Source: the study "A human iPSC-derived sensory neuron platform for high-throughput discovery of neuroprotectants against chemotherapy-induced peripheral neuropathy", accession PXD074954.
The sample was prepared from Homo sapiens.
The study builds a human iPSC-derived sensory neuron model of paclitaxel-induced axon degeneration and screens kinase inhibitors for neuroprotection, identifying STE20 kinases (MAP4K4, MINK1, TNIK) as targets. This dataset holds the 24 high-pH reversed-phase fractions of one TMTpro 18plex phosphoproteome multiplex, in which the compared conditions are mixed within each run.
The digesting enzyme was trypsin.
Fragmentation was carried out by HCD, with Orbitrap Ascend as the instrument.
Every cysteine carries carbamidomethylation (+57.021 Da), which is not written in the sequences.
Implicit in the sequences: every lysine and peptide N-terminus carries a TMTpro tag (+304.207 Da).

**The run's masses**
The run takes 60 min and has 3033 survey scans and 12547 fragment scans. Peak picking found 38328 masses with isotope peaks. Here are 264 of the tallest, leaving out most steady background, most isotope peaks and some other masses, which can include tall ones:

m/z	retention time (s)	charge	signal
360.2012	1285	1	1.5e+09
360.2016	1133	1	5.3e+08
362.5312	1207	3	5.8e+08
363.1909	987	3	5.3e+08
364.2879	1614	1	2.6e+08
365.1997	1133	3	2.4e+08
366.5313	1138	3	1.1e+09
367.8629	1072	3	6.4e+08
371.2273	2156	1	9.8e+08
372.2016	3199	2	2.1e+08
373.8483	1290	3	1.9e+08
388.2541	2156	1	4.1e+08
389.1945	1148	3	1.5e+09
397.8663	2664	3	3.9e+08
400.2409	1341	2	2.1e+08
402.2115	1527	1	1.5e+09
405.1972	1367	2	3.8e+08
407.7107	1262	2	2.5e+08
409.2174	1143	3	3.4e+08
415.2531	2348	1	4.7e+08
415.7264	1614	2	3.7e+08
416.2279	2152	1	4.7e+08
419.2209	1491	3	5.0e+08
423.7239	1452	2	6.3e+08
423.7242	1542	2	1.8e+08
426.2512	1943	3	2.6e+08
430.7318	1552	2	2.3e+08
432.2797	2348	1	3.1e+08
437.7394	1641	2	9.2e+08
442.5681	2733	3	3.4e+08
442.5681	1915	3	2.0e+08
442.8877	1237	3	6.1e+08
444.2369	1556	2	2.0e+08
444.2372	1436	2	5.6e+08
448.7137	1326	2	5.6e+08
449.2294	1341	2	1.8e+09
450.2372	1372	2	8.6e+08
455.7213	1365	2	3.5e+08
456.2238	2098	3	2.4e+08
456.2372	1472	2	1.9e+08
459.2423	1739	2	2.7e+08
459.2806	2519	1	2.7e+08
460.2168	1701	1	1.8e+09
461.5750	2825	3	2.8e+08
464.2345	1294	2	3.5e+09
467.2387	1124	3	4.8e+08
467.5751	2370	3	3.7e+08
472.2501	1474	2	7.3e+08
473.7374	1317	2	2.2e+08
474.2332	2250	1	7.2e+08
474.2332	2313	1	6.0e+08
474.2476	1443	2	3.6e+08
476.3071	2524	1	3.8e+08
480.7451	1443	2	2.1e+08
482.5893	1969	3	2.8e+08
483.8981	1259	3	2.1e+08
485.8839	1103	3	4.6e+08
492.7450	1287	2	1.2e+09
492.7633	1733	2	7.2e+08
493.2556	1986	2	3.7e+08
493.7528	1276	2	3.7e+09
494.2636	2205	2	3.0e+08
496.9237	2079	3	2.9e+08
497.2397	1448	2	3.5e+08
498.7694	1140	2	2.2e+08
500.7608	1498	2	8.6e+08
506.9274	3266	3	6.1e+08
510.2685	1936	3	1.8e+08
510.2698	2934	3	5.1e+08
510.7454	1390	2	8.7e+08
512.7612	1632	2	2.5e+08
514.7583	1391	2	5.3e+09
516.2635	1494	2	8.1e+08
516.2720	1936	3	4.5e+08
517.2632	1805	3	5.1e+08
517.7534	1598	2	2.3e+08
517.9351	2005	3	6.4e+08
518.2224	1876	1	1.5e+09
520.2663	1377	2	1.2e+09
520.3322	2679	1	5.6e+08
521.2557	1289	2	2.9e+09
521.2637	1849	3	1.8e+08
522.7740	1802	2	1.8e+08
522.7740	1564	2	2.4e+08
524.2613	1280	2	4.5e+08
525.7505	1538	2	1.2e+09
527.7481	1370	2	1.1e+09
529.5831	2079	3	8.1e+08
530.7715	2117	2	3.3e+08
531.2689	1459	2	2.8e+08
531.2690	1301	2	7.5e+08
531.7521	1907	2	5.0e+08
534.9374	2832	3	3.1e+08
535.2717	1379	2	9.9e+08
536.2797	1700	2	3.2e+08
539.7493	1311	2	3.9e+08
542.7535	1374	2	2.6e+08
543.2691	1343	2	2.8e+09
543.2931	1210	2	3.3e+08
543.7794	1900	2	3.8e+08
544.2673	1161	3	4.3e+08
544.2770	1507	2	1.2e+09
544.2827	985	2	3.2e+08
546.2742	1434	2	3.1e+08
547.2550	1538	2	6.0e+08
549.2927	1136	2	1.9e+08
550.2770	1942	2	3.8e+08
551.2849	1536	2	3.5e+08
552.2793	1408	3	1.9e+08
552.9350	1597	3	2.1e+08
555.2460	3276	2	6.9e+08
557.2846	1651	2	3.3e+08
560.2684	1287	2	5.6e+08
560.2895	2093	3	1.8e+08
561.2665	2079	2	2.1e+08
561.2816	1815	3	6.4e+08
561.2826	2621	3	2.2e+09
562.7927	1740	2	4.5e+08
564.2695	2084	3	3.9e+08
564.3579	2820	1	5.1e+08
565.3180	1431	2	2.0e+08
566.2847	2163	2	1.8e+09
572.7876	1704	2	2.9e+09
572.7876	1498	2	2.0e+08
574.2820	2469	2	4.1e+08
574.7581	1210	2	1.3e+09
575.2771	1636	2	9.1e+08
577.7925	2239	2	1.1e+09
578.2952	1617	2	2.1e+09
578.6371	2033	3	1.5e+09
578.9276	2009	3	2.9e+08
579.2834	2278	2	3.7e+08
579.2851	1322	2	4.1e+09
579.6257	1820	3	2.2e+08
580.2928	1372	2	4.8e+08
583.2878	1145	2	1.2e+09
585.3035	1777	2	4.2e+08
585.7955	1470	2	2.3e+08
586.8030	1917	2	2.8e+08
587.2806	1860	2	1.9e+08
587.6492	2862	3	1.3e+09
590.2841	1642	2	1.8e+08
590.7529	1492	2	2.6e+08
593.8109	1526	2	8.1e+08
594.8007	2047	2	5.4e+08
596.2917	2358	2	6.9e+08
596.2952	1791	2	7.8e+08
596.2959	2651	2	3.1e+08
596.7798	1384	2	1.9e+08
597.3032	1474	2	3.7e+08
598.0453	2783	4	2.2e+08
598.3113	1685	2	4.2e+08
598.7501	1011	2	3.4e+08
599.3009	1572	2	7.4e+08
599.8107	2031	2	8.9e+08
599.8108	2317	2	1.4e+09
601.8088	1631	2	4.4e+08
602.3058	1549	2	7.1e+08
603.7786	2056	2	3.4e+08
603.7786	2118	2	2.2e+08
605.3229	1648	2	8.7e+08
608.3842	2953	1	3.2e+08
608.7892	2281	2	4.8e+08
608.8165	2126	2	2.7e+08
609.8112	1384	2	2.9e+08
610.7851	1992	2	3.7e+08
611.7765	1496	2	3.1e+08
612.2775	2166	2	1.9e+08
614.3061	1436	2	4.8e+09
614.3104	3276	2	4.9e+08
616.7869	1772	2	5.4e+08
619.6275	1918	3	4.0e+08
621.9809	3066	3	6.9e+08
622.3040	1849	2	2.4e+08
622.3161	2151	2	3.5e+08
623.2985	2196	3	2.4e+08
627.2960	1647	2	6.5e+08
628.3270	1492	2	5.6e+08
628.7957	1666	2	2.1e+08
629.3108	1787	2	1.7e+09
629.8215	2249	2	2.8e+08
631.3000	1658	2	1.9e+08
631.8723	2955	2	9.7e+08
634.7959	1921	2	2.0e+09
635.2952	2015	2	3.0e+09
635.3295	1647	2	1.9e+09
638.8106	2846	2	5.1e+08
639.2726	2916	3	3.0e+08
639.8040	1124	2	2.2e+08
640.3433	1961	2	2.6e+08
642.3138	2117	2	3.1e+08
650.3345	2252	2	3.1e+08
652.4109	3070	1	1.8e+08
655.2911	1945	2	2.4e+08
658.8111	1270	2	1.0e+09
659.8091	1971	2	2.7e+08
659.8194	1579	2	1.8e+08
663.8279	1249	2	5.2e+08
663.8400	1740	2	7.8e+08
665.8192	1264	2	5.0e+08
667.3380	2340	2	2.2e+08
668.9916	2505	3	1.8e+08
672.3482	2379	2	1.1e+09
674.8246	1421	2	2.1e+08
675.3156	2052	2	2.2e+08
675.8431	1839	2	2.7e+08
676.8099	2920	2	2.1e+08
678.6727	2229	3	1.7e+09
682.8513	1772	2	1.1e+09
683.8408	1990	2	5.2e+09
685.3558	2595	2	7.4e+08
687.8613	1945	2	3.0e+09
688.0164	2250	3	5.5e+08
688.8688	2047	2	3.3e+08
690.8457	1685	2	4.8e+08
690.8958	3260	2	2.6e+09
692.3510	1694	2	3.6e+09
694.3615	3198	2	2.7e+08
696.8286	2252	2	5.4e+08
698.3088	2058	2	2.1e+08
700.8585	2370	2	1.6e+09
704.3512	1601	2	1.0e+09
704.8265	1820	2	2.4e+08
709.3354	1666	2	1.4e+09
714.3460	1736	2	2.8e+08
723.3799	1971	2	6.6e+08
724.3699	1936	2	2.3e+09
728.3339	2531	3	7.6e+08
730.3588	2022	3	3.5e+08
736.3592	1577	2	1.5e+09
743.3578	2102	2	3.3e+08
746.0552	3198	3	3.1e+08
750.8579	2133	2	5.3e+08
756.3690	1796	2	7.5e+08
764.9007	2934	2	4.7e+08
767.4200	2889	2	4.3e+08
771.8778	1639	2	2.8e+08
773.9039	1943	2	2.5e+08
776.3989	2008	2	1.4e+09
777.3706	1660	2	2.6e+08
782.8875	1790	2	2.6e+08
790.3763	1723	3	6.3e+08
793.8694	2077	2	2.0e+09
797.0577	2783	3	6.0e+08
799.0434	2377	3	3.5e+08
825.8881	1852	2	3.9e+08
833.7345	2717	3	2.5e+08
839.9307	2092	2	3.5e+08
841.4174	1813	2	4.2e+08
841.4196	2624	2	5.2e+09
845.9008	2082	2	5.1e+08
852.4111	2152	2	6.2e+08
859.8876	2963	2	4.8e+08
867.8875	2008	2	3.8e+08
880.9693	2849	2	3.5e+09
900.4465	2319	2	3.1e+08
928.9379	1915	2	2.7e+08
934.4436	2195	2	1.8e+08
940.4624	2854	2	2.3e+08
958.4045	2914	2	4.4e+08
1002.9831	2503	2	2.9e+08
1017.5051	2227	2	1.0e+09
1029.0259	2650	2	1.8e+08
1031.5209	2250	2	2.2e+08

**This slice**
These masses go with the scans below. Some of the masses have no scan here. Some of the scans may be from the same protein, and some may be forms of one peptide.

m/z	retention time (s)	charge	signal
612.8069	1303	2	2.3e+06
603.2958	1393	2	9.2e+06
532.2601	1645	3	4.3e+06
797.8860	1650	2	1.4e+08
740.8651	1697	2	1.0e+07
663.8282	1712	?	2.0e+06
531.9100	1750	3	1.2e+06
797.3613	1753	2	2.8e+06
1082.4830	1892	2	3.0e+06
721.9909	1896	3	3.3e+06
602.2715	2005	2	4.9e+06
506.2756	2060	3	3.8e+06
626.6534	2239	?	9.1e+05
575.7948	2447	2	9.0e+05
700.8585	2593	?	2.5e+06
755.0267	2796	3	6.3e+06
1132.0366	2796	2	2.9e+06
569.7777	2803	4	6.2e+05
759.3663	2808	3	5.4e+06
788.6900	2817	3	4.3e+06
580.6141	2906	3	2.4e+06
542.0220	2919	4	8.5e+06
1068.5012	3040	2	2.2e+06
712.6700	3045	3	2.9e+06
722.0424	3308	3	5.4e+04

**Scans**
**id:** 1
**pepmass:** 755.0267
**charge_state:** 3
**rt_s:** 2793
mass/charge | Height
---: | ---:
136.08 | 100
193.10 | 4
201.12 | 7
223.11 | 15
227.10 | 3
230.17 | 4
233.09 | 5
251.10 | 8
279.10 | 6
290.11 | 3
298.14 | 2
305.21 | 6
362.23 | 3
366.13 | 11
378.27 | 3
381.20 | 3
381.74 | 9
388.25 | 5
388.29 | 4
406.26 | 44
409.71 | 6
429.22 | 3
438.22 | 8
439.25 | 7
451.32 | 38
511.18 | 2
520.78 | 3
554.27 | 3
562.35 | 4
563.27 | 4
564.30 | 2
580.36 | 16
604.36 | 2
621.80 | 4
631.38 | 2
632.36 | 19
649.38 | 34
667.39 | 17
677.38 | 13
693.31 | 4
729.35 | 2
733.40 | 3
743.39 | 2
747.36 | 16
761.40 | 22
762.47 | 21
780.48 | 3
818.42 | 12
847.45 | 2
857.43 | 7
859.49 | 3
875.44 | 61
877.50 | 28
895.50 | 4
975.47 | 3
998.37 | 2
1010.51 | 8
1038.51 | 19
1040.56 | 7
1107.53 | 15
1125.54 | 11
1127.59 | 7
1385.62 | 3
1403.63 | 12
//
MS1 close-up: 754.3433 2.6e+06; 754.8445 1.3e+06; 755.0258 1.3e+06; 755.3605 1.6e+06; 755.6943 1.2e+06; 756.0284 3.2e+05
Fragment ions: {"451.32": "y1 +K", "580.36": "y2 +E", "747.36": "y3 +S(+79.97)", "975.47": "y5 +DI", "406.26": "b1 +T", "632.36": "b3 +PE", "761.40": "b4 +E", "818.42": "b5 +G", "875.44": "b6 +G", "1038.51": "b7 +Y", "1125.54": "b8 +S", "1403.63": "b10 +YD", "562.35": "y2-18", "649.38": "y3-98", "729.35": "y3-18", "762.47": "y4-98", "381.74": "y4-98^2", "877.50": "y5-98", "439.25": "y5-98^2", "1040.56": "y6-98", "520.78": "y6-98^2", "1127.59": "y7-98", "564.30": "y7-98^2", "743.39": "b4-18", "857.43": "b6-18", "1107.53": "b8-18", "1385.62": "b10-18", "378.27": "a1", "604.36": "a3", "733.40": "a4", "847.45": "a6", "1010.51": "a7", "223.11": "int. YS-28", "227.10": "int. PE", "233.09": "int. YS-18", "251.10": "int. YS", "279.10": "int. YD", "366.13": "int. SYD", "136.08": "imm(Y)", "305.21": "intact tag"}
ID: TPEEGGYSYDIS(+79.97)EK
Match probability: 99%

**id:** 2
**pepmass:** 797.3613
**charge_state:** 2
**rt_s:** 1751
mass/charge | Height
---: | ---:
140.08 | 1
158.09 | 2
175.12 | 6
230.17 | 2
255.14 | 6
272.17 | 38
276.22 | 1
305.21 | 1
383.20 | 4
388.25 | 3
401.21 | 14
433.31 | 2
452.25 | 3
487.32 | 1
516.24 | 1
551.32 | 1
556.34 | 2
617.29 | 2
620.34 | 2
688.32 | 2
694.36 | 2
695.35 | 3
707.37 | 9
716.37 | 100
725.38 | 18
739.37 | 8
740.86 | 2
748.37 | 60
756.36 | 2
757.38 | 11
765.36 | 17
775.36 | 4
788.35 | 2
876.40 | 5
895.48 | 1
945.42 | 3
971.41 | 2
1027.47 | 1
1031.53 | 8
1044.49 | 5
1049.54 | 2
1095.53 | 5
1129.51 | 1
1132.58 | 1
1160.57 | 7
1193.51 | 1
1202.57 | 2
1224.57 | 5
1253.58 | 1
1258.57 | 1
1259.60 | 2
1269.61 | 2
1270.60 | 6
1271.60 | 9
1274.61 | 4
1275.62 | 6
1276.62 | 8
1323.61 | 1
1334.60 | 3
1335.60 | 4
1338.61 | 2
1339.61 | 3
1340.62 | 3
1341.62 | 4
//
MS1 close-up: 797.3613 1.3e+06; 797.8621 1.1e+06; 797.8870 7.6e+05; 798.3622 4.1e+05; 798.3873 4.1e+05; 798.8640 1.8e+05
Fragment ions: {"175.12": "y1 +R", "272.17": "y2 +P", "401.21": "y3 +E", "516.24": "y4 +D", "617.29": "y5 +T", "688.32": "y6 +A", "775.36": "y7 +S", "876.40": "y8 +T", "452.25": "b1 +M(+15.99)", "551.32": "b2 +V", "1193.51": "b8", "158.09": "y1-17", "255.14": "y2-17", "383.20": "y3-18", "945.42": "y9-98", "1044.49": "y10-98", "487.32": "b2-64", "620.34": "b3-98", "1095.53": "b8-98", "1129.51": "b8-64", "1224.57": "b9-98", "748.37": "parent-98^2", "765.36": "parent-64^2", "788.35": "parent-18^2", "305.21": "intact tag"}
ID: M(+15.99)VS(+79.97)TSATDEPR
Match probability: 99%

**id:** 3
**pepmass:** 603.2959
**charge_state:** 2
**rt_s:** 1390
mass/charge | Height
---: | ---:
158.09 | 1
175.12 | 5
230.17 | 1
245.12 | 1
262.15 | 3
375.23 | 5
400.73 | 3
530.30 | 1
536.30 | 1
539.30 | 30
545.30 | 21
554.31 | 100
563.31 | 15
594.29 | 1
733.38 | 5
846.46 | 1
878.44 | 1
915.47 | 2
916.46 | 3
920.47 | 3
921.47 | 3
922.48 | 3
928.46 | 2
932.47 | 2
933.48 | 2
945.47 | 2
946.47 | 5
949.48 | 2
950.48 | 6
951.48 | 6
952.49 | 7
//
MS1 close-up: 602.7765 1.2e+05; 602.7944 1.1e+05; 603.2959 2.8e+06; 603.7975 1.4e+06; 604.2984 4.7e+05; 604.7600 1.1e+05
Fragment ions: {"175.12": "y1 +R", "262.15": "y2 +S", "375.23": "y3 +L", "563.31": "y5 +ST", "158.09": "y1-17", "245.12": "y2-17", "545.30": "b4-98", "733.38": "b6-98", "846.46": "b7-98", "554.31": "parent-98^2", "594.29": "parent-18^2"}
ID: GGGS(+79.97)STLSR
Match probability: 50%
Could also be: GGGSST(+79.97)LSR - 30%; GGGSS(+79.97)TLSR - 20%
The peaks do not settle the modification site.

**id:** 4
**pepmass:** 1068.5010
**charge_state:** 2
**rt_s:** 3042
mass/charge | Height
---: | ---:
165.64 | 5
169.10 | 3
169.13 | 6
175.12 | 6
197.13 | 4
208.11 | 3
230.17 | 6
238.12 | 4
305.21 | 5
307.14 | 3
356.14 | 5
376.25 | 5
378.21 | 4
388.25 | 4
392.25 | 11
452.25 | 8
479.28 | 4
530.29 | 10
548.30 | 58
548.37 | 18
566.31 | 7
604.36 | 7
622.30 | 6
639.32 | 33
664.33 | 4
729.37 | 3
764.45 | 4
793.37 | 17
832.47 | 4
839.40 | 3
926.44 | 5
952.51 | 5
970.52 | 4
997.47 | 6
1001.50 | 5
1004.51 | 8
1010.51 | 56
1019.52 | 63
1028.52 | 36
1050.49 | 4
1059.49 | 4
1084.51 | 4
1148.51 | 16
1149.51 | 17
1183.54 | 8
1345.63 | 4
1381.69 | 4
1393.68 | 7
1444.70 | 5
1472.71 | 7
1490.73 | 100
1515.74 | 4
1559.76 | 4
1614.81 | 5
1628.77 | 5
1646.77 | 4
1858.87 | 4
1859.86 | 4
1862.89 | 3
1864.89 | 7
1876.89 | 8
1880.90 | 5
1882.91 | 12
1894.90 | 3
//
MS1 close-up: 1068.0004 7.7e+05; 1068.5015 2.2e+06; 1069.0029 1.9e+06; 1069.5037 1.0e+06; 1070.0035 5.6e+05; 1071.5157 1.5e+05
Fragment ions: {"175.12": "y1 +R", "639.32": "y5", "839.40": "y7 +AE", "926.44": "y8 +S", "997.47": "y9 +A", "1183.54": "y11 +DA", "1393.68": "y13 +PI", "1490.73": "y14 +P", "392.25": "b1 +S", "479.28": "b2 +S", "622.30": "y5-17", "1472.71": "y14-18", "1559.76": "y15-98", "1646.77": "y16-98", "548.30": "b3-98", "970.52": "b7-98", "1019.52": "parent-98^2", "1059.49": "parent-18^2", "305.21": "intact tag"}
ID: SSS(+79.97)PPIDAASAEPYGFR
Match probability: 99%

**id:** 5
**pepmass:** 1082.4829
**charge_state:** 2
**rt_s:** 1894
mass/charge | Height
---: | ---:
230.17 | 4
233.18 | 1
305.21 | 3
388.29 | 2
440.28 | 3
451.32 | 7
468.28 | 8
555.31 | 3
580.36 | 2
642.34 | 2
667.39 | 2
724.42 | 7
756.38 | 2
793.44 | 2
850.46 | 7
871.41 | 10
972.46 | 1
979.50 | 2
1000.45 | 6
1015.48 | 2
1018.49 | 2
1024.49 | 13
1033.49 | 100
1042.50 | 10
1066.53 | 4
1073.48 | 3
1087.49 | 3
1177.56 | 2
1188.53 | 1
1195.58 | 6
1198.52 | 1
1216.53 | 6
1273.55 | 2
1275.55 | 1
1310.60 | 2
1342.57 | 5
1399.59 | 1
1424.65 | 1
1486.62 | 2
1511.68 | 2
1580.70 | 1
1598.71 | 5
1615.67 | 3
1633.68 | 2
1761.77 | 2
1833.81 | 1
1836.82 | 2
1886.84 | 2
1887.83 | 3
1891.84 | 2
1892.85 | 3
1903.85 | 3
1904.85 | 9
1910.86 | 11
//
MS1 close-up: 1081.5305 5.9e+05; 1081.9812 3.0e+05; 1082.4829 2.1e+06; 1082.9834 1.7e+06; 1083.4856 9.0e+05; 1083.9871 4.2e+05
Fragment ions: {"451.32": "y1 +K", "580.36": "y2 +E", "667.39": "y3 +S", "724.42": "y4 +G", "468.28": "b1 +Y", "555.31": "b2 +S", "642.34": "b3 +S", "756.38": "b4 +N", "871.41": "b5 +D", "1000.45": "b6 +E", "1087.49": "b7 +S", "1216.53": "b8 +E", "1273.55": "b9 +G", "793.44": "y5-98", "850.46": "y6-98", "979.50": "y7-98", "1066.53": "y8-98", "1195.58": "y9-98", "1275.55": "y9-18", "1310.60": "y10-98", "1424.65": "y11-98", "1511.68": "y12-98", "1598.71": "y13-98", "1198.52": "b8-18", "1342.57": "b10-98", "1399.59": "b11-98", "1486.62": "b12-98", "1615.67": "b13-98", "440.28": "a1", "972.46": "a6", "1188.53": "a8", "1033.49": "parent-98^2", "1073.48": "parent-18^2", "305.21": "intact tag"}
ID: YSSNDESEGS(+79.97)GSEK
Match probability: 99%

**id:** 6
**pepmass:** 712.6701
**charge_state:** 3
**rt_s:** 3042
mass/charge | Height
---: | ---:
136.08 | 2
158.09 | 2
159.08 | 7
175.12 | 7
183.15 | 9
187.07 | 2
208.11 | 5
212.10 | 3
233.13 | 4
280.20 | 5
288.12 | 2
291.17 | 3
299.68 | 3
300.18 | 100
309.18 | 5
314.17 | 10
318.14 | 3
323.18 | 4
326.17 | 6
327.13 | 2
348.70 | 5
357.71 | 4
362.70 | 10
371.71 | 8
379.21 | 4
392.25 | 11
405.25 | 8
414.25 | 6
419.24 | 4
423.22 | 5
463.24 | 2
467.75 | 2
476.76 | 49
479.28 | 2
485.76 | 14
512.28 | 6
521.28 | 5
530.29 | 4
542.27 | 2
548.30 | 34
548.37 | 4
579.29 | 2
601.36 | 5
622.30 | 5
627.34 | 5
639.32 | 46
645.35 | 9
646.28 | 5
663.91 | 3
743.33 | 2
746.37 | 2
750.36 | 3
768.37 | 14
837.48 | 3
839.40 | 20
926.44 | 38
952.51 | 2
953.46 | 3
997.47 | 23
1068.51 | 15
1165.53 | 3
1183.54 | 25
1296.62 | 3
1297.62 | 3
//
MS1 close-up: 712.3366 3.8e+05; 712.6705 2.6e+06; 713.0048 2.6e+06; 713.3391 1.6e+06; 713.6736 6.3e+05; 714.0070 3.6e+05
Same neutral mass as scan 4, in a different charge state and at about the same time. Shared peaks include scan 4's b1, b2, y1, y5, y7, y8, y9 and y11.
Fragment ions: {"175.12": "y1 +R", "379.21": "y3 +GF", "542.27": "y4 +Y", "639.32": "y5 +P", "768.37": "y6 +E", "839.40": "y7 +A", "926.44": "y8 +S", "997.47": "y9 +A", "1183.54": "y11 +DA", "1296.62": "y12 +I", "392.25": "b1 +S", "479.28": "b2 +S", "646.28": "b3 +S(+79.97)", "743.33": "b4 +P", "953.46": "b6 +PI", "158.09": "y1-17", "622.30": "y5-17", "750.36": "y6-18", "1165.53": "y11-18", "548.30": "b3-98", "645.35": "b4-98", "1068.51": "parent^2", "159.08": "int. AS", "187.07": "int. DA", "288.12": "int. SAE", "318.14": "int. PYG", "326.17": "int. PID", "423.22": "int. PPID", "136.08": "imm(Y)", "1297.62": "y12 M+1"}
ID: SSS(+79.97)PPIDAASAEPYGFR
Match probability: 95%

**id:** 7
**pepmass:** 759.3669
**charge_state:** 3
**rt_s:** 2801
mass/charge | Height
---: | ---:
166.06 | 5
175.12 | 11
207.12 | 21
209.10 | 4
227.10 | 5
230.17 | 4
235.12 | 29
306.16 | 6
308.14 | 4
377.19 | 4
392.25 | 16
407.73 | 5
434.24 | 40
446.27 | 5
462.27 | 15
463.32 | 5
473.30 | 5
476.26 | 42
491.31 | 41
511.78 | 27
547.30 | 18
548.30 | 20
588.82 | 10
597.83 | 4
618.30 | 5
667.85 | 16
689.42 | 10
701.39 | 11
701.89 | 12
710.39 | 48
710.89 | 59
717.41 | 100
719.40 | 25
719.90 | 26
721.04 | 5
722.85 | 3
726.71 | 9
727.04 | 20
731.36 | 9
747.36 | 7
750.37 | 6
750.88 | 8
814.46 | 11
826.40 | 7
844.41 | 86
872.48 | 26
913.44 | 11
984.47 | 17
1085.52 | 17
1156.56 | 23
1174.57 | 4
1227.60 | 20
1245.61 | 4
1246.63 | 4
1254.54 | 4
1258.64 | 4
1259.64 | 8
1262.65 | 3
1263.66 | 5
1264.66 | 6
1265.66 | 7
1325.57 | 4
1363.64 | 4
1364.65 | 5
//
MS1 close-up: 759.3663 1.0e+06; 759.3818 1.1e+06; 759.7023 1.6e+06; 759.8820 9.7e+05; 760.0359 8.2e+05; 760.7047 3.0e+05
Fragment ions: {"175.12": "y1 +R", "434.24": "y4 +GTT", "747.36": "y7 +PTD", "844.41": "y8 +P", "1254.54": "y12", "1325.57": "y13 +A", "392.25": "b1 +S", "491.31": "b2 +V", "717.41": "b4 +PE", "814.46": "b5 +P", "476.26": "b6^2 +H", "511.78": "b7^2 +A", "547.30": "b8^2 +A", "597.83": "b9^2 +T", "826.40": "y8-18", "913.44": "y9-98", "984.47": "y10-98", "1085.52": "y11-98", "1156.56": "y12-98", "1227.60": "y13-98", "1364.65": "y14-98", "731.36": "y15-98^2", "473.30": "b2-18", "588.82": "b9-18^2", "667.85": "b11-98^2", "463.32": "a2", "689.42": "a4", "726.71": "parent-98^3", "207.12": "int. PH-28", "209.10": "int. HA", "227.10": "int. PE", "235.12": "int. PH", "306.16": "int. PHA", "377.19": "int. PHAA", "727.04": "parent-98^3 M+1"}
ID: SVPEPHAATAS(+79.97)PPTDGTTR
Match probability: 99%

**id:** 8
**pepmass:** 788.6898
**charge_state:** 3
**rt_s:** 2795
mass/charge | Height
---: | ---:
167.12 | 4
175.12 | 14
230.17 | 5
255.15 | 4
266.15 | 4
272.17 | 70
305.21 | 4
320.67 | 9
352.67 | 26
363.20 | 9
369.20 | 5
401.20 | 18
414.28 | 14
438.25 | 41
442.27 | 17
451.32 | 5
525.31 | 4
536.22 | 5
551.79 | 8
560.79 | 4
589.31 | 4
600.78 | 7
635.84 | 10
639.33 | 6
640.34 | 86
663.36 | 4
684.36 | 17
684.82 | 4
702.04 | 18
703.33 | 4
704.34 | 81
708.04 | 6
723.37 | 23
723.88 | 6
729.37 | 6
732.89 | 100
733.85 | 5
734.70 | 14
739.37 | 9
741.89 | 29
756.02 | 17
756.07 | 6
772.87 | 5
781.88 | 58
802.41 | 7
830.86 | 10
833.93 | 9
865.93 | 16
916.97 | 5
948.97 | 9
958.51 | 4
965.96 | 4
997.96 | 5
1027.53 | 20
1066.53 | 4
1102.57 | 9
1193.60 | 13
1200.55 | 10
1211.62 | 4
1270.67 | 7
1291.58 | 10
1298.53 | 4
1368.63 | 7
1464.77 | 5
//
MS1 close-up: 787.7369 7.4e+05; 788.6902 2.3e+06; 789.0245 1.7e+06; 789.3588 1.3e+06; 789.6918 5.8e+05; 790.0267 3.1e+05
Fragment ions: {"175.12": "y1 +R", "272.17": "y2 +P", "536.22": "y4 +PS(+79.97)", "1298.53": "y10", "830.86": "y14^2", "442.27": "b1 +H", "589.31": "b2 +M(+15.99)", "704.34": "b3 +D", "352.67": "b3^2", "401.20": "b4^2 +P", "1066.53": "b7 +PPA", "255.15": "y2-17", "438.25": "y4-98", "1200.55": "y10-98", "600.78": "y10-98^2", "1368.63": "y12-98", "684.82": "y12-98^2", "781.88": "y14-98^2", "525.31": "b2-64", "640.34": "b3-64", "865.93": "b13-98^2", "997.96": "b15-98^2", "414.28": "a1", "756.02": "parent-98^3", "266.15": "int. PPA", "363.20": "int. PPPA", "305.21": "intact tag"}
ID: HM(+15.99)DPPPAPVQDRS(+79.97)PS(+79.97)PR
Match probability: 99%

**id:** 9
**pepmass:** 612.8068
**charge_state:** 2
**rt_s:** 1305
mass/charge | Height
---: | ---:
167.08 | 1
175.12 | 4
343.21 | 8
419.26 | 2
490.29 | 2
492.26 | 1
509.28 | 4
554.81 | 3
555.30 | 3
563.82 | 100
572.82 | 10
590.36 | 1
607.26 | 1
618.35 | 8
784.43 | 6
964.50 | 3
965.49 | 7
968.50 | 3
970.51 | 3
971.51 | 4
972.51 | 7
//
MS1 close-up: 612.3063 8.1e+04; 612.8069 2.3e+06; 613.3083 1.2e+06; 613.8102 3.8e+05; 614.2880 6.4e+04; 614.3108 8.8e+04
Fragment ions: {"175.12": "y1 +R", "343.21": "y3 +PA", "607.26": "y5 +PS(+79.97)", "419.26": "b1 +N", "490.29": "b2 +A", "618.35": "b3 +Q", "509.28": "y5-98", "784.43": "b5-98", "590.36": "a3", "563.82": "parent-98^2"}
ID: NAQPS(+79.97)PAR
Match probability: 99%

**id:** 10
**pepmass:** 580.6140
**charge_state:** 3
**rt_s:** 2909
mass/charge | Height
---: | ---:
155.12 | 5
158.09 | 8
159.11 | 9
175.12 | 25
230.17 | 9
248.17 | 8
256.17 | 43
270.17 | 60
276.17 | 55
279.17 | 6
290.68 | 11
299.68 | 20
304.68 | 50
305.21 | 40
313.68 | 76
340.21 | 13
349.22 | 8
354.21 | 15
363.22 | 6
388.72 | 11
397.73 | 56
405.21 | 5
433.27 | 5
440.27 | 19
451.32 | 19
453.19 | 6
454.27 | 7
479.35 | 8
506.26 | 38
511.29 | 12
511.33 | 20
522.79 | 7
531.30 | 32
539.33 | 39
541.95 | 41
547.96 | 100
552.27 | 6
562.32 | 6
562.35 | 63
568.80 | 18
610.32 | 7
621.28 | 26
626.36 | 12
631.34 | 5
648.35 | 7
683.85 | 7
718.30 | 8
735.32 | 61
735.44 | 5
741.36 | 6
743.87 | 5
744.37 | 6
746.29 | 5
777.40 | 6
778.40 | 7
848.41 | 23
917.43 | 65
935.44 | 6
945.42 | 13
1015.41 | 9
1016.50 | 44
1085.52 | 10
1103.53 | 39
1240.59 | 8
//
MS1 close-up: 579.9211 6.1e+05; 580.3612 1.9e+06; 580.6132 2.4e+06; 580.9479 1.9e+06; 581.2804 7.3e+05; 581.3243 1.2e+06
Fragment ions: {"175.12": "y1 +R", "276.17": "y2 +T", "405.21": "y3 +E", "506.26": "y4 +T", "621.28": "y5 +D", "735.32": "y6 +N", "848.41": "y7 +L", "1015.41": "y8 +S(+79.97)", "539.33": "b2 +PH", "270.17": "b2^2", "626.36": "b3 +S", "313.68": "b3^2", "363.22": "b4^2 +V", "158.09": "y1-17", "718.30": "y6-17", "917.43": "y8-98", "1016.50": "y9-98", "1103.53": "y10-98", "552.27": "y10-98^2", "1240.59": "y11-98", "304.68": "b3-18^2", "354.21": "b4-18^2", "397.73": "b5-98^2", "454.27": "b6-98^2", "511.29": "b7-98^2", "568.80": "b8-98^2", "683.85": "b10-98^2", "511.33": "a2", "547.96": "parent-98^3", "305.21": "intact tag"}
ID: PHSVS(+79.97)LNDTETR
Match probability: 99%

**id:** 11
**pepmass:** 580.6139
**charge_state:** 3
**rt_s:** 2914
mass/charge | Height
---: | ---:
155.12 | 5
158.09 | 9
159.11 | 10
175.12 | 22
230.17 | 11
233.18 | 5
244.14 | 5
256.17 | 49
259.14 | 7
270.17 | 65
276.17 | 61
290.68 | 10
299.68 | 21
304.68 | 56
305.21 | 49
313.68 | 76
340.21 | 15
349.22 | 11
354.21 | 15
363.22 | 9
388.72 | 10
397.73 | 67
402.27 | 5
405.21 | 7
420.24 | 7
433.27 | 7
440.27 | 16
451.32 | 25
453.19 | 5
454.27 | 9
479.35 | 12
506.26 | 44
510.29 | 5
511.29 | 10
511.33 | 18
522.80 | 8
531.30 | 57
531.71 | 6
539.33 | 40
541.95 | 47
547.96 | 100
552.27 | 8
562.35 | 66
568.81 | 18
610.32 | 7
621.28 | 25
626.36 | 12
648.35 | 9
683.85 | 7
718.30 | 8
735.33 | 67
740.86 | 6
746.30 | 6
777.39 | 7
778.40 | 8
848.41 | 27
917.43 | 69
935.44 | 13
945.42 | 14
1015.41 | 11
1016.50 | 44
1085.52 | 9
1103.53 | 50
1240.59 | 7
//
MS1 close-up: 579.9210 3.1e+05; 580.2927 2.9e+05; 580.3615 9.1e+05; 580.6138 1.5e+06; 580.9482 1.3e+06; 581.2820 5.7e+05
The same precursor as scan 10 and at about the same time. Shared peaks include that scan's y1, y2, y3, y4, y5, y6, y7 and y8.
Fragment ions: {"175.12": "y1 +R", "276.17": "y2 +T", "405.21": "y3 +E", "506.26": "y4 +T", "621.28": "y5 +D", "735.33": "y6 +N", "848.41": "y7 +L", "1015.41": "y8 +S(+79.97)", "402.27": "b1 +P", "539.33": "b2 +H", "270.17": "b2^2", "626.36": "b3 +S", "313.68": "b3^2", "363.22": "b4^2 +V", "158.09": "y1-17", "259.14": "y2-17", "718.30": "y6-17", "917.43": "y8-98", "1016.50": "y9-98", "1103.53": "y10-98", "552.27": "y10-98^2", "1240.59": "y11-98", "304.68": "b3-18^2", "354.21": "b4-18^2", "397.73": "b5-98^2", "454.27": "b6-98^2", "511.29": "b7-98^2", "568.81": "b8-98^2", "683.85": "b10-98^2", "511.33": "a2", "547.96": "parent-98^3", "305.21": "intact tag"}
ID: PHSVS(+79.97)LNDTETR
Match probability: 99%

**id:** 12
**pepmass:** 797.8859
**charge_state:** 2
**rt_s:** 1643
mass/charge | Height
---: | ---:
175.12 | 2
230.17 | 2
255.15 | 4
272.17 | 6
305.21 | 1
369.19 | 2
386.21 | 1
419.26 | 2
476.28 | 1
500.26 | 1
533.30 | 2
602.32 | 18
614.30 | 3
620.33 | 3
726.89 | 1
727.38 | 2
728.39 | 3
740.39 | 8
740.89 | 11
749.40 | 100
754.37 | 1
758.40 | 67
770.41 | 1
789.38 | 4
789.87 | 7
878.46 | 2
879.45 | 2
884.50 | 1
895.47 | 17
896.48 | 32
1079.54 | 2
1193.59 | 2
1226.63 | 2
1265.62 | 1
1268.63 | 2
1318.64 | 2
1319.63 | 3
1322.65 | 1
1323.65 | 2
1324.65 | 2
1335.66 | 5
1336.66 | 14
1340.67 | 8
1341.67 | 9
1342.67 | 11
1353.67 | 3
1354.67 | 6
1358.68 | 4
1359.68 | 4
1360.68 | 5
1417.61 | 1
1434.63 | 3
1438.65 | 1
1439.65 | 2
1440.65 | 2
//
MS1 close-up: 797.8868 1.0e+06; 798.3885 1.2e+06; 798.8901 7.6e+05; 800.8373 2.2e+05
Fragment ions: {"175.12": "y1 +R", "272.17": "y2 +P", "386.21": "y3 +N", "500.26": "y4 +N", "614.30": "y5 +N", "727.38": "y6 +L", "895.47": "y8 +PA", "419.26": "b1 +N", "476.28": "b2 +G", "533.30": "b3 +G", "255.15": "y2-17", "369.19": "y3-17", "602.32": "b4-98", "770.41": "b6-98", "305.21": "intact tag"}
ID: NGGS(+79.97)PALNNNPR
Match probability: 99%

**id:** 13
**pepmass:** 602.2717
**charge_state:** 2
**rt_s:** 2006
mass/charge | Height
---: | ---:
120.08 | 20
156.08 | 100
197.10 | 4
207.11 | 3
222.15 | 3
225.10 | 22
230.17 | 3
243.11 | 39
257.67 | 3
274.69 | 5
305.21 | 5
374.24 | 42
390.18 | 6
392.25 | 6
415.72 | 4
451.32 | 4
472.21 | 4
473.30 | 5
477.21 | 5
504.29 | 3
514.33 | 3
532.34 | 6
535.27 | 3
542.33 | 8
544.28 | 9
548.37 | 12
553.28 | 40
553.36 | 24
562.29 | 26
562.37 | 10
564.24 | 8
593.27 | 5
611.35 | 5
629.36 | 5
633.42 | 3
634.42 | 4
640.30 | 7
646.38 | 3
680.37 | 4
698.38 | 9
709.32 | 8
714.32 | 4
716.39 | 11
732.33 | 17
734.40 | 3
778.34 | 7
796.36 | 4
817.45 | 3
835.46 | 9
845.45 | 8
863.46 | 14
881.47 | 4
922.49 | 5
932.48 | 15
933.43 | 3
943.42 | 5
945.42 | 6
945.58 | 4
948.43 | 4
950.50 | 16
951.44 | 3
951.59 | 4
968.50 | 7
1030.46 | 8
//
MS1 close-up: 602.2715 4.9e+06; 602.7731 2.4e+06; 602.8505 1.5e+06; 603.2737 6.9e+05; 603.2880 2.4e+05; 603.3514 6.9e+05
Fragment ions: {"156.08": "y1 +H", "243.11": "y2 +S", "390.18": "y3 +F", "477.21": "y4 +S", "564.24": "y5 +S", "732.33": "y7 +PA", "472.21": "b1 +S(+79.97)", "640.30": "b3 +PA", "225.10": "y2-18", "714.32": "y7-18", "542.33": "b3-98", "629.36": "b4-98", "709.32": "b4-18", "716.39": "b5-98", "796.36": "b5-18", "863.46": "b6-98", "943.42": "b6-18", "950.50": "b7-98", "1030.46": "b7-18", "553.28": "parent-98^2", "593.27": "parent-18^2", "120.08": "imm(F)", "305.21": "intact tag"}
ID: S(+79.97)PASSFSH
Match probability: 99%

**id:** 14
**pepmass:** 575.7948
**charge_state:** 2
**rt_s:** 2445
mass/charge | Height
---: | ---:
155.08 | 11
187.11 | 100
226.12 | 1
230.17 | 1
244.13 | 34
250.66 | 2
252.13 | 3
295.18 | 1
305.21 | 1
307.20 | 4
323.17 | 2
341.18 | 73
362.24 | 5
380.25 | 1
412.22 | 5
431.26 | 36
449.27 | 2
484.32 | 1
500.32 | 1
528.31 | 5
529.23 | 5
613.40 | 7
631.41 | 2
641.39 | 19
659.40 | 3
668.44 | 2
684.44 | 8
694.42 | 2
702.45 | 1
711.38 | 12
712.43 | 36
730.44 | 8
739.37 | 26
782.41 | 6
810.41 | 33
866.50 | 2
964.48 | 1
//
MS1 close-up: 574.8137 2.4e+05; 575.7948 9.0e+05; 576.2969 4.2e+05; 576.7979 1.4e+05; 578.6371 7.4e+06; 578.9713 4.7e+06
Fragment ions: {"187.11": "y2 +PA", "244.13": "y3 +G", "341.18": "y4 +P", "412.22": "y5 +A", "362.24": "b1 +G", "529.23": "b2 +S(+79.97)", "739.37": "b4 +PL", "810.41": "b5 +A", "964.48": "b7 +PG", "226.12": "y3-18", "323.17": "y4-18", "431.26": "b2-98", "528.31": "b3-98", "641.39": "b4-98", "712.43": "b5-98", "866.50": "b7-98", "711.38": "a4", "782.41": "a5", "155.08": "int. PG", "252.13": "int. PGP", "305.21": "intact tag"}
ID: GS(+79.97)PLAPGPA
Match probability: 99%

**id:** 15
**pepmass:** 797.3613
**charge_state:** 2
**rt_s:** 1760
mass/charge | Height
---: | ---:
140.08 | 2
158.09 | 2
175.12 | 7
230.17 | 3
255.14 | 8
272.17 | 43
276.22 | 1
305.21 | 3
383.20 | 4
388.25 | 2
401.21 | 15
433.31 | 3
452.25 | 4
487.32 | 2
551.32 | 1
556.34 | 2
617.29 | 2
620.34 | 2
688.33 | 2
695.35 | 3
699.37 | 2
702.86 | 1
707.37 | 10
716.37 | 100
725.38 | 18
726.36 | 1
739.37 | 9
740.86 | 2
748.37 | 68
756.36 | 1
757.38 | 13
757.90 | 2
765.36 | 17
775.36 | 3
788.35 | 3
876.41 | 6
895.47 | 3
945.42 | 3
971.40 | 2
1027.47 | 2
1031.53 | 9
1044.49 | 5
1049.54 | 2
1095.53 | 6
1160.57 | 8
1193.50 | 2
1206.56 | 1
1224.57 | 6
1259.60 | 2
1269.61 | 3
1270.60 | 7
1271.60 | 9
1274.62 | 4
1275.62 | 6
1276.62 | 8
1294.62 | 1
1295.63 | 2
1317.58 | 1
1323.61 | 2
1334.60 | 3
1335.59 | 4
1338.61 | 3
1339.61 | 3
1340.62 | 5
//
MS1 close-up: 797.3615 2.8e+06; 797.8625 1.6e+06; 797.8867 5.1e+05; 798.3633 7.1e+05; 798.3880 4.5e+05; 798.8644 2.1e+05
Same precursor as scan 2 and at about the same time. Shared peaks include that scan's b8, y1, y2, y3, y5, y6, y7 and y8.
Fragment ions: {"175.12": "y1 +R", "272.17": "y2 +P", "401.21": "y3 +E", "617.29": "y5 +TD", "688.33": "y6 +A", "775.36": "y7 +S", "876.41": "y8 +T", "452.25": "b1 +M(+15.99)", "551.32": "b2 +V", "1193.50": "b8", "158.09": "y1-17", "255.14": "y2-17", "383.20": "y3-18", "945.42": "y9-98", "1044.49": "y10-98", "487.32": "b2-64", "620.34": "b3-98", "1095.53": "b8-98", "1224.57": "b9-98", "748.37": "parent-98^2", "765.36": "parent-64^2", "788.35": "parent-18^2", "305.21": "intact tag"}
ID: M(+15.99)VS(+79.97)TSATDEPR
Match probability: 99%

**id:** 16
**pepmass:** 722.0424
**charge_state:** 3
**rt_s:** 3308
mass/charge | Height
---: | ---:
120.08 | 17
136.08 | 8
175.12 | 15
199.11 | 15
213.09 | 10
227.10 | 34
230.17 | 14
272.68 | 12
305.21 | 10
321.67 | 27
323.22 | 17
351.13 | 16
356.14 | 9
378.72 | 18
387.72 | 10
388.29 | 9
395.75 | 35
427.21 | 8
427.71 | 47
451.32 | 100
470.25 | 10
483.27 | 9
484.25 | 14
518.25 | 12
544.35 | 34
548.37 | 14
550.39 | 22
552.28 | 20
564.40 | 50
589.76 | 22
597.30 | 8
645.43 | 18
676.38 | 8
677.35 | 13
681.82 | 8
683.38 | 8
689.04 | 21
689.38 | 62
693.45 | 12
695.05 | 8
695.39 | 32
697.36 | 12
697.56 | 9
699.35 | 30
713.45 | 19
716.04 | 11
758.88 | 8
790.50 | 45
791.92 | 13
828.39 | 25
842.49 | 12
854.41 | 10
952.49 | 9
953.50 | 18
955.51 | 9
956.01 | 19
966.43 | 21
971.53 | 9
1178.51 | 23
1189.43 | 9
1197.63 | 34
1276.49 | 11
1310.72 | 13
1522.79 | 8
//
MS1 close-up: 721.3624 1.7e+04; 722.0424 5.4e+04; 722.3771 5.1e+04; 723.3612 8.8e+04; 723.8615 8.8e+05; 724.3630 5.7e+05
Fragment ions: {"451.32": "y1 +K", "550.39": "y2 +V", "713.45": "y3 +Y", "842.49": "y4 +E", "971.53": "y5 +E", "1197.63": "y7 +PE", "1310.72": "y8 +L", "1522.79": "y10 +PD", "321.67": "b2^2 +RT(+79.97)", "854.41": "b4 +PD", "427.71": "b4^2", "484.25": "b5^2 +L", "597.30": "b7^2 +PE", "544.35": "b2-98", "272.68": "b2-98^2", "378.72": "b4-98^2", "677.35": "b9-98^2", "758.88": "b10-98^2", "689.38": "parent-98^3", "716.04": "parent-18^3", "199.11": "int. PE-28", "213.09": "int. PD", "227.10": "int. PE", "356.14": "int. PEE", "136.08": "imm(Y)", "305.21": "intact tag"}
ID: RT(+79.97)PDLPEEEYVK
Match probability: 99%

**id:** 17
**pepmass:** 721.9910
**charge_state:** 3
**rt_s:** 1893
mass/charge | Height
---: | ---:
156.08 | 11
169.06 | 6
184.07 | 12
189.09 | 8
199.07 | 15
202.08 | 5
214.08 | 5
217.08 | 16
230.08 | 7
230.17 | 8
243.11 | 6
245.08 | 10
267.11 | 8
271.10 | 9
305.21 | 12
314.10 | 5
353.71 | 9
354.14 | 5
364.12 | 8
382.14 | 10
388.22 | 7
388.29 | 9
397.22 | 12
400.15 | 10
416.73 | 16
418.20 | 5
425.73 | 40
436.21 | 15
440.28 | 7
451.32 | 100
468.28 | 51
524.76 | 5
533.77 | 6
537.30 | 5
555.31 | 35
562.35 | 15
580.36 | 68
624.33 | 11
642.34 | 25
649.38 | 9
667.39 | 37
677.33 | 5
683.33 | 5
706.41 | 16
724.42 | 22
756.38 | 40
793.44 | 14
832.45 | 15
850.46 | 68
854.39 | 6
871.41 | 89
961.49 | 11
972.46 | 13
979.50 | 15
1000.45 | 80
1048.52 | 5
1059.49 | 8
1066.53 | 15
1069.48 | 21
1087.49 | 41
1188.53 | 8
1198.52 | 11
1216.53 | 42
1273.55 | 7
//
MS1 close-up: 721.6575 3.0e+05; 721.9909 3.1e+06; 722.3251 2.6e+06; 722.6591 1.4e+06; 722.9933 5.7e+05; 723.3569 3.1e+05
Same neutral mass as scan 5, at another charge and at about the same time. Recurring here: scan 5's b6, b7, b8, b9, y1, y2, y3 and y4.
Fragment ions: {"451.32": "y1 +K", "580.36": "y2 +E", "667.39": "y3 +S", "724.42": "y4 +G", "468.28": "b1 +Y", "555.31": "b2 +S", "642.34": "b3 +S", "756.38": "b4 +N", "871.41": "b5 +D", "1000.45": "b6 +E", "1087.49": "b7 +S", "1216.53": "b8 +E", "1273.55": "b9 +G", "562.35": "y2-18", "649.38": "y3-18", "706.41": "y4-18", "353.71": "y4-18^2", "793.44": "y5-98", "397.22": "y5-98^2", "850.46": "y6-98", "425.73": "y6-98^2", "979.50": "y7-98", "1066.53": "y8-98", "533.77": "y8-98^2", "537.30": "b2-18", "624.33": "b3-18", "854.39": "b5-17", "1069.48": "b7-18", "1198.52": "b8-18", "440.28": "a1", "972.46": "a6", "1059.49": "a7", "1188.53": "a8", "184.07": "int. SN-18", "189.09": "int. ES-28", "199.07": "int. ES-18", "202.08": "int. SN", "217.08": "int. ES", "230.08": "int. ND", "245.08": "int. DE", "305.21": "intact tag"}
ID: YSSNDESEGS(+79.97)GSEK
Match probability: 90%
Could also be: YSSNDESEGSGS(+79.97)EK - 5%
The peaks do not settle the modification site.

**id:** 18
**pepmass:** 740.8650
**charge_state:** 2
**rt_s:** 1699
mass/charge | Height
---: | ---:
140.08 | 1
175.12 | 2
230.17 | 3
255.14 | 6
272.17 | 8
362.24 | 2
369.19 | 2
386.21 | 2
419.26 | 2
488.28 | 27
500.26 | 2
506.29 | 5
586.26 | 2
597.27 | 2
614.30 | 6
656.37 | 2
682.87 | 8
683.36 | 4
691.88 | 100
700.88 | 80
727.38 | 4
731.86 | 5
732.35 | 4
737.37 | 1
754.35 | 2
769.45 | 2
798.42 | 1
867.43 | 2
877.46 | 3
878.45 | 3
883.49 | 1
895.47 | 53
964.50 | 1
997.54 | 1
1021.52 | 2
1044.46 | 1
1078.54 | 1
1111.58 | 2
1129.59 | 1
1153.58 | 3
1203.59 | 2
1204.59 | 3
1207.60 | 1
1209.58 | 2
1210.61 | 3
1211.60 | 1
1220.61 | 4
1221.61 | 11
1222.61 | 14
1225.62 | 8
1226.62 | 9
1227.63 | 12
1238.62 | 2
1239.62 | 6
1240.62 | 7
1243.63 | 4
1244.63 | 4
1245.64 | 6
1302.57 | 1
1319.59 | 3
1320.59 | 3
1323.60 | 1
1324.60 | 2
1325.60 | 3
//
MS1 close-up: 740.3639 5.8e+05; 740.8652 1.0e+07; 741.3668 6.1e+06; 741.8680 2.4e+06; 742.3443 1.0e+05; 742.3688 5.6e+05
Relative to scan 12, this peptide measures about 114.04 Da lighter. Recurring here: that scan's y1, y2, y3, y4, y5, y6 and y8. Moved by the same mass: that scan's b2 to 362.24 (b1 here), b3 to 419.26 (b2 here).
Fragment ions: {"175.12": "y1 +R", "272.17": "y2 +P", "386.21": "y3 +N", "500.26": "y4 +N", "614.30": "y5 +N", "727.38": "y6 +L", "798.42": "y7 +A", "895.47": "y8 +P", "362.24": "b1 +G", "419.26": "b2 +G", "586.26": "b3 +S(+79.97)", "754.35": "b5 +PA", "867.43": "b6 +L", "255.14": "y2-17", "369.19": "y3-17", "597.27": "y5-17", "878.45": "y8-17", "964.50": "y9-98", "1044.46": "y9-18", "1021.52": "y10-98", "488.28": "b3-98", "656.37": "b5-98", "769.45": "b6-98", "883.49": "b7-98", "997.54": "b8-98", "1111.58": "b9-98", "691.88": "parent-98^2", "731.86": "parent-18^2", "732.35": "parent-17^2"}
ID: GGS(+79.97)PALNNNPR
Match probability: 99%

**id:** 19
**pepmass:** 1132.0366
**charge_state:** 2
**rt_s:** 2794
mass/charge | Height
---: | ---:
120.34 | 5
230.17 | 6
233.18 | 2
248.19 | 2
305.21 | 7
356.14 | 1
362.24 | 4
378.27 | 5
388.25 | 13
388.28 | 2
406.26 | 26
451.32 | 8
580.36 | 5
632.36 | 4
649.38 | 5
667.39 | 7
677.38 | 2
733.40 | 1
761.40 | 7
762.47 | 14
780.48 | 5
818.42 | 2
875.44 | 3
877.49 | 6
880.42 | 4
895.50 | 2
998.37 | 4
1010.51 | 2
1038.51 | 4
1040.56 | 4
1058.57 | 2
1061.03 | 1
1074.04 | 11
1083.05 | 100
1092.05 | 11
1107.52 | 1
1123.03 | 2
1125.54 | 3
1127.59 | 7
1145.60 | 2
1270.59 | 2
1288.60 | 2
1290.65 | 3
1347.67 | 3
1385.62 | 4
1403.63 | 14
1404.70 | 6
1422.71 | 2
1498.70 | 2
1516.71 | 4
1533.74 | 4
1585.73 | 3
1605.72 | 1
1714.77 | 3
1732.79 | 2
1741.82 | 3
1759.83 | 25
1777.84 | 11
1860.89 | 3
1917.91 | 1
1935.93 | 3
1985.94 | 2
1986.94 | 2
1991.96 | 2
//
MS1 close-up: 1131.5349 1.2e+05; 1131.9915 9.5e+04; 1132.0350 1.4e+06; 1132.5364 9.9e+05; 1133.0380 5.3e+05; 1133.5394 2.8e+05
Same neutral mass as scan 1, at another charge and at about the same time. Recurring here: scan 1's b4, b5, b6, b7, b8, b10, y1 and y2.
Fragment ions: {"451.32": "y1 +K", "580.36": "y2 +E", "406.26": "b1 +T", "632.36": "b3 +PE", "761.40": "b4 +E", "818.42": "b5 +G", "875.44": "b6 +G", "1038.51": "b7 +Y", "1125.54": "b8 +S", "1288.60": "b9 +Y", "1403.63": "b10 +D", "1516.71": "b11 +I", "649.38": "y3-98", "762.47": "y4-98", "877.49": "y5-98", "1040.56": "y6-98", "1127.59": "y7-98", "1290.65": "y8-98", "1347.67": "y9-98", "1404.70": "y10-98", "1533.74": "y11-98", "1759.83": "y13-98", "880.42": "y13-98^2", "1107.52": "b8-18", "1270.59": "b9-18", "1385.62": "b10-18", "1498.70": "b11-18", "1585.73": "b12-98", "1714.77": "b13-98", "378.27": "a1", "733.40": "a4", "1010.51": "a7", "1083.05": "parent-98^2", "1123.03": "parent-18^2", "356.14": "int. PEE", "305.21": "intact tag"}
ID: TPEEGGYSYDIS(+79.97)EK
Match probability: 98%

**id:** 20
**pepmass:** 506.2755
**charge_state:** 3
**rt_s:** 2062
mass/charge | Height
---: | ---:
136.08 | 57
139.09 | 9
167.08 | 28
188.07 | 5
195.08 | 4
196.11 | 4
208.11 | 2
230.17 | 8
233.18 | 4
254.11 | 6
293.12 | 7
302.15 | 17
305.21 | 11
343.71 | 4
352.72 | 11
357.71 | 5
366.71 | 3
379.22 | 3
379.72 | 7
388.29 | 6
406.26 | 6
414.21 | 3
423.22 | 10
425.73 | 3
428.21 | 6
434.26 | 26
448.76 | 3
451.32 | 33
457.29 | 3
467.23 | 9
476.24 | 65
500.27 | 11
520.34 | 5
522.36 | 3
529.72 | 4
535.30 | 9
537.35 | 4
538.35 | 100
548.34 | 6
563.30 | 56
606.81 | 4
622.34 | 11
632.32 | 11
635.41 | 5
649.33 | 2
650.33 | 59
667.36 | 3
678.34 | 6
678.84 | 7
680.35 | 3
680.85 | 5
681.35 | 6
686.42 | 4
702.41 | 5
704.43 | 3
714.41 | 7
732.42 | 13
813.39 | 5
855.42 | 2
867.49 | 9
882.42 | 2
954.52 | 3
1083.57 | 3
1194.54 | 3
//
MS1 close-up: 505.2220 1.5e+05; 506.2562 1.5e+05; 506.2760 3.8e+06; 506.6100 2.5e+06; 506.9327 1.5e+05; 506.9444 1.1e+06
Fragment ions: {"451.32": "y1 +K", "538.35": "y2 +S", "635.41": "y3 +P", "704.43": "y4 +S(-18.01)", "352.72": "y4^2", "867.49": "y5 +Y", "954.52": "y6 +S", "1083.57": "y7 +E", "434.26": "b1 +E", "563.30": "b2 +E", "650.33": "b3 +S", "813.39": "b4 +Y", "882.42": "b5 +S(-18.01)", "520.34": "y2-18", "686.42": "y4-18", "343.71": "y4-18^2", "425.73": "y5-17^2", "632.32": "b3-18", "406.26": "a1", "535.30": "a2", "622.34": "a3", "500.27": "parent-18^3", "139.09": "int. S(-18.01)P-28", "167.08": "int. S(-18.01)P", "254.11": "int. S(-18.01)PS", "136.08": "imm(Y)", "305.21": "intact tag"}
ID: EESYS(-18.01)PSK
Match probability: 90%

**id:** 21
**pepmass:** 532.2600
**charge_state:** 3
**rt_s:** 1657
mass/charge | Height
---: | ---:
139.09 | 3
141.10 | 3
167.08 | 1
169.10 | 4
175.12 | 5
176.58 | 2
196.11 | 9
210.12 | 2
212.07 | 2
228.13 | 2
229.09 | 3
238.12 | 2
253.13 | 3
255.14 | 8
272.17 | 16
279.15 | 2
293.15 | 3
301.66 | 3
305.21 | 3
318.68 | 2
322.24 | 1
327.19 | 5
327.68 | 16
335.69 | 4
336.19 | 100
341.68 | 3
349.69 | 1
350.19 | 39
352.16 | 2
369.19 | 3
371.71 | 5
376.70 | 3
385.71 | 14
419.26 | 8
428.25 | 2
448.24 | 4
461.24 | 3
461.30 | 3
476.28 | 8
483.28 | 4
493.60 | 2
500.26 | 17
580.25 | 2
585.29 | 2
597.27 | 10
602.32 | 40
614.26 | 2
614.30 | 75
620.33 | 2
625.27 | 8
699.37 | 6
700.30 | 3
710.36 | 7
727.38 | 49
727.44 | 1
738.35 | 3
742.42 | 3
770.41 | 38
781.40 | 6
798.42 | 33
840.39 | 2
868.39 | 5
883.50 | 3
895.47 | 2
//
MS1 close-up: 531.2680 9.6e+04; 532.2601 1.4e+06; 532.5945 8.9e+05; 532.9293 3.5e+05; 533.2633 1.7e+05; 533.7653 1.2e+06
Same neutral mass as scan 12, in a different charge state and at about the same time. Shared peaks include scan 12's b1, b2, y1, y2, y4, y5, y6 and y8.
Fragment ions: {"175.12": "y1 +R", "272.17": "y2 +P", "500.26": "y4 +NN", "614.30": "y5 +N", "727.38": "y6 +L", "798.42": "y7 +A", "895.47": "y8 +P", "448.24": "y8^2", "419.26": "b1 +N", "476.28": "b2 +G", "700.30": "b4 +GS(+79.97)", "868.39": "b6 +PA", "255.14": "y2-17", "369.19": "y3-17", "597.27": "y5-17", "710.36": "y6-17", "781.40": "y7-17", "580.25": "y11-17^2", "602.32": "b4-98", "699.37": "b5-98", "770.41": "b6-98", "883.50": "b7-98", "840.39": "a6", "141.10": "int. PA-28", "169.10": "int. PA", "228.13": "int. LN", "229.09": "int. NN", "305.21": "intact tag"}
ID: NGGS(+79.97)PALNNNPR
Match probability: 99%

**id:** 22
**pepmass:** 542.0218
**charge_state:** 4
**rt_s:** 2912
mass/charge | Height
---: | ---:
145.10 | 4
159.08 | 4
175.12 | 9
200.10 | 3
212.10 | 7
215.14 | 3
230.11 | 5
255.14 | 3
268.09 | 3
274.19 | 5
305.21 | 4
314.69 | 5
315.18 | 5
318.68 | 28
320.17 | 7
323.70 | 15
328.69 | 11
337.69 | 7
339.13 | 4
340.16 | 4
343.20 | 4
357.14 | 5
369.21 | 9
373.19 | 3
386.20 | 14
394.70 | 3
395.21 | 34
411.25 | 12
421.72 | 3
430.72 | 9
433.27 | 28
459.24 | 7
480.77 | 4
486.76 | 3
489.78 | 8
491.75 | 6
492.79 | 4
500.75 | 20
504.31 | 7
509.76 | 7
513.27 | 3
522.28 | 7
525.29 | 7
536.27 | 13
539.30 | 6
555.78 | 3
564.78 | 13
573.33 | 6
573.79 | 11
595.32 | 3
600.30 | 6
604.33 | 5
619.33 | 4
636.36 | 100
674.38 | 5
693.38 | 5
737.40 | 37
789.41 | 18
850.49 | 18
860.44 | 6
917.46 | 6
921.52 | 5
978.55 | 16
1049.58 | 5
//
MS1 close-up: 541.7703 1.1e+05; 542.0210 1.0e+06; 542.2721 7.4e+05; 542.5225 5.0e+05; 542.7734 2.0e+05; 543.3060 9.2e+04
Fragment ions: {"175.12": "y1 +R", "274.19": "y2 +V", "411.25": "y3 +H", "539.30": "y4 +Q", "636.36": "y5 +P", "318.68": "y5^2", "737.40": "y6 +T", "369.21": "y6^2", "850.49": "y7 +L", "921.52": "y8 +A", "978.55": "y9 +G", "489.78": "y9^2", "1049.58": "y10 +A", "525.29": "y10^2", "604.33": "y12^2 +GT", "433.27": "b1 +Q", "504.31": "b2 +A", "522.28": "y4-17", "619.33": "y5-17", "480.77": "y9-18^2", "595.32": "y12-18^2", "573.33": "b3-98", "674.38": "b4-98", "789.41": "b5-98", "860.44": "b6-98", "917.46": "b7-98", "159.08": "int. GT", "200.10": "int. AGA", "212.10": "int. AGT-18", "215.14": "int. LT", "230.11": "int. AGT", "343.20": "int. GALT", "305.21": "intact tag"}
ID: QAS(+79.97)TDAGTAGALTPQHVR
Match probability: 80%
Could also be: QAST(+79.97)DAGTAGALTPQHVR - 15%
The peaks do not settle the modification site.

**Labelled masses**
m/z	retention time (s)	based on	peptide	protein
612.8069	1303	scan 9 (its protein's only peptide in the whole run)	NAQPS(+79.97)PAR	PMAIP1 (rests on one peptide)
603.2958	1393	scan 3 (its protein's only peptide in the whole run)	GGGS(+79.97)STLSR (site uncertain)	MYO10 (rests on one peptide)
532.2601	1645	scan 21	NGGS(+79.97)PALNNNPR	PLPP3
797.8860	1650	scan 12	NGGS(+79.97)PALNNNPR	PLPP3
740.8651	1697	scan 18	GGS(+79.97)PALNNNPR	PLPP3
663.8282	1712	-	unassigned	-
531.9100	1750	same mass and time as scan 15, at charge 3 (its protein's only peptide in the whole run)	M(+15.99)VS(+79.97)TSATDEPR	PNPLA6 (rests on one peptide)
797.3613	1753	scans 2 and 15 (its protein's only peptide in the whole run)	M(+15.99)VS(+79.97)TSATDEPR	PNPLA6 (rests on one peptide)
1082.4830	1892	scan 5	YSSNDESEGS(+79.97)GSEK	RSF1
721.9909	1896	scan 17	YSSNDESEGS(+79.97)GSEK (site uncertain)	RSF1
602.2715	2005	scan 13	S(+79.97)PASSFSH	MAP1A
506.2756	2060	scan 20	EESYS(-18.01)PSK	RSF1
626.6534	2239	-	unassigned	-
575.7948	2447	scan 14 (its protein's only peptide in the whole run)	GS(+79.97)PLAPGPA	SPATA13 (rests on one peptide)
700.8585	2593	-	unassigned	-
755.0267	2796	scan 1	TPEEGGYSYDIS(+79.97)EK	MAP1B
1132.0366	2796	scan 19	TPEEGGYSYDIS(+79.97)EK	MAP1B
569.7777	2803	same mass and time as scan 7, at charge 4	SVPEPHAATAS(+79.97)PPTDGTTR	MAP1A
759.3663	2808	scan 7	SVPEPHAATAS(+79.97)PPTDGTTR	MAP1A
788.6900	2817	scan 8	HM(+15.99)DPPPAPVQDRS(+79.97)PS(+79.97)PR	MAP1B
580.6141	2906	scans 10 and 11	PHSVS(+79.97)LNDTETR	VAPA
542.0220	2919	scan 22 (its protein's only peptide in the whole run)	QAS(+79.97)TDAGTAGALTPQHVR (site uncertain)	YAP1 (rests on one peptide)
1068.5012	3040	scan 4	SSS(+79.97)PPIDAASAEPYGFR	MAP1B
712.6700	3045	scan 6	SSS(+79.97)PPIDAASAEPYGFR	MAP1B
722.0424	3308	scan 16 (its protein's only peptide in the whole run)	RT(+79.97)PDLPEEEYVK	TERF2IP (rests on one peptide)

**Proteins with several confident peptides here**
- Scans 1, 4, 6, 8 and 19: 3 peptides of Microtubule-associated protein 1B (MAP1B, P46821). These scans cover residues 1817-1833, 1949-1962 and 2197-2213 of its 2468 residues.
- Scans 5, 17 and 20: 2 peptides of Remodeling and spacing factor 1 (RSF1, Q96T23). These scans cover residues 469-476 and 856-869 of its 1441 residues.
- Scans 7 and 13: 2 peptides of Microtubule-associated protein 1A (MAP1A, P78559). These scans cover residues 1254-1272 and 1288-1295 of its 2803 residues.
- Scans 12, 18 and 21: 2 peptides of Phospholipid phosphatase 3 (PLPP3, O14495). These scans cover residues 16-27 of its 311 residues.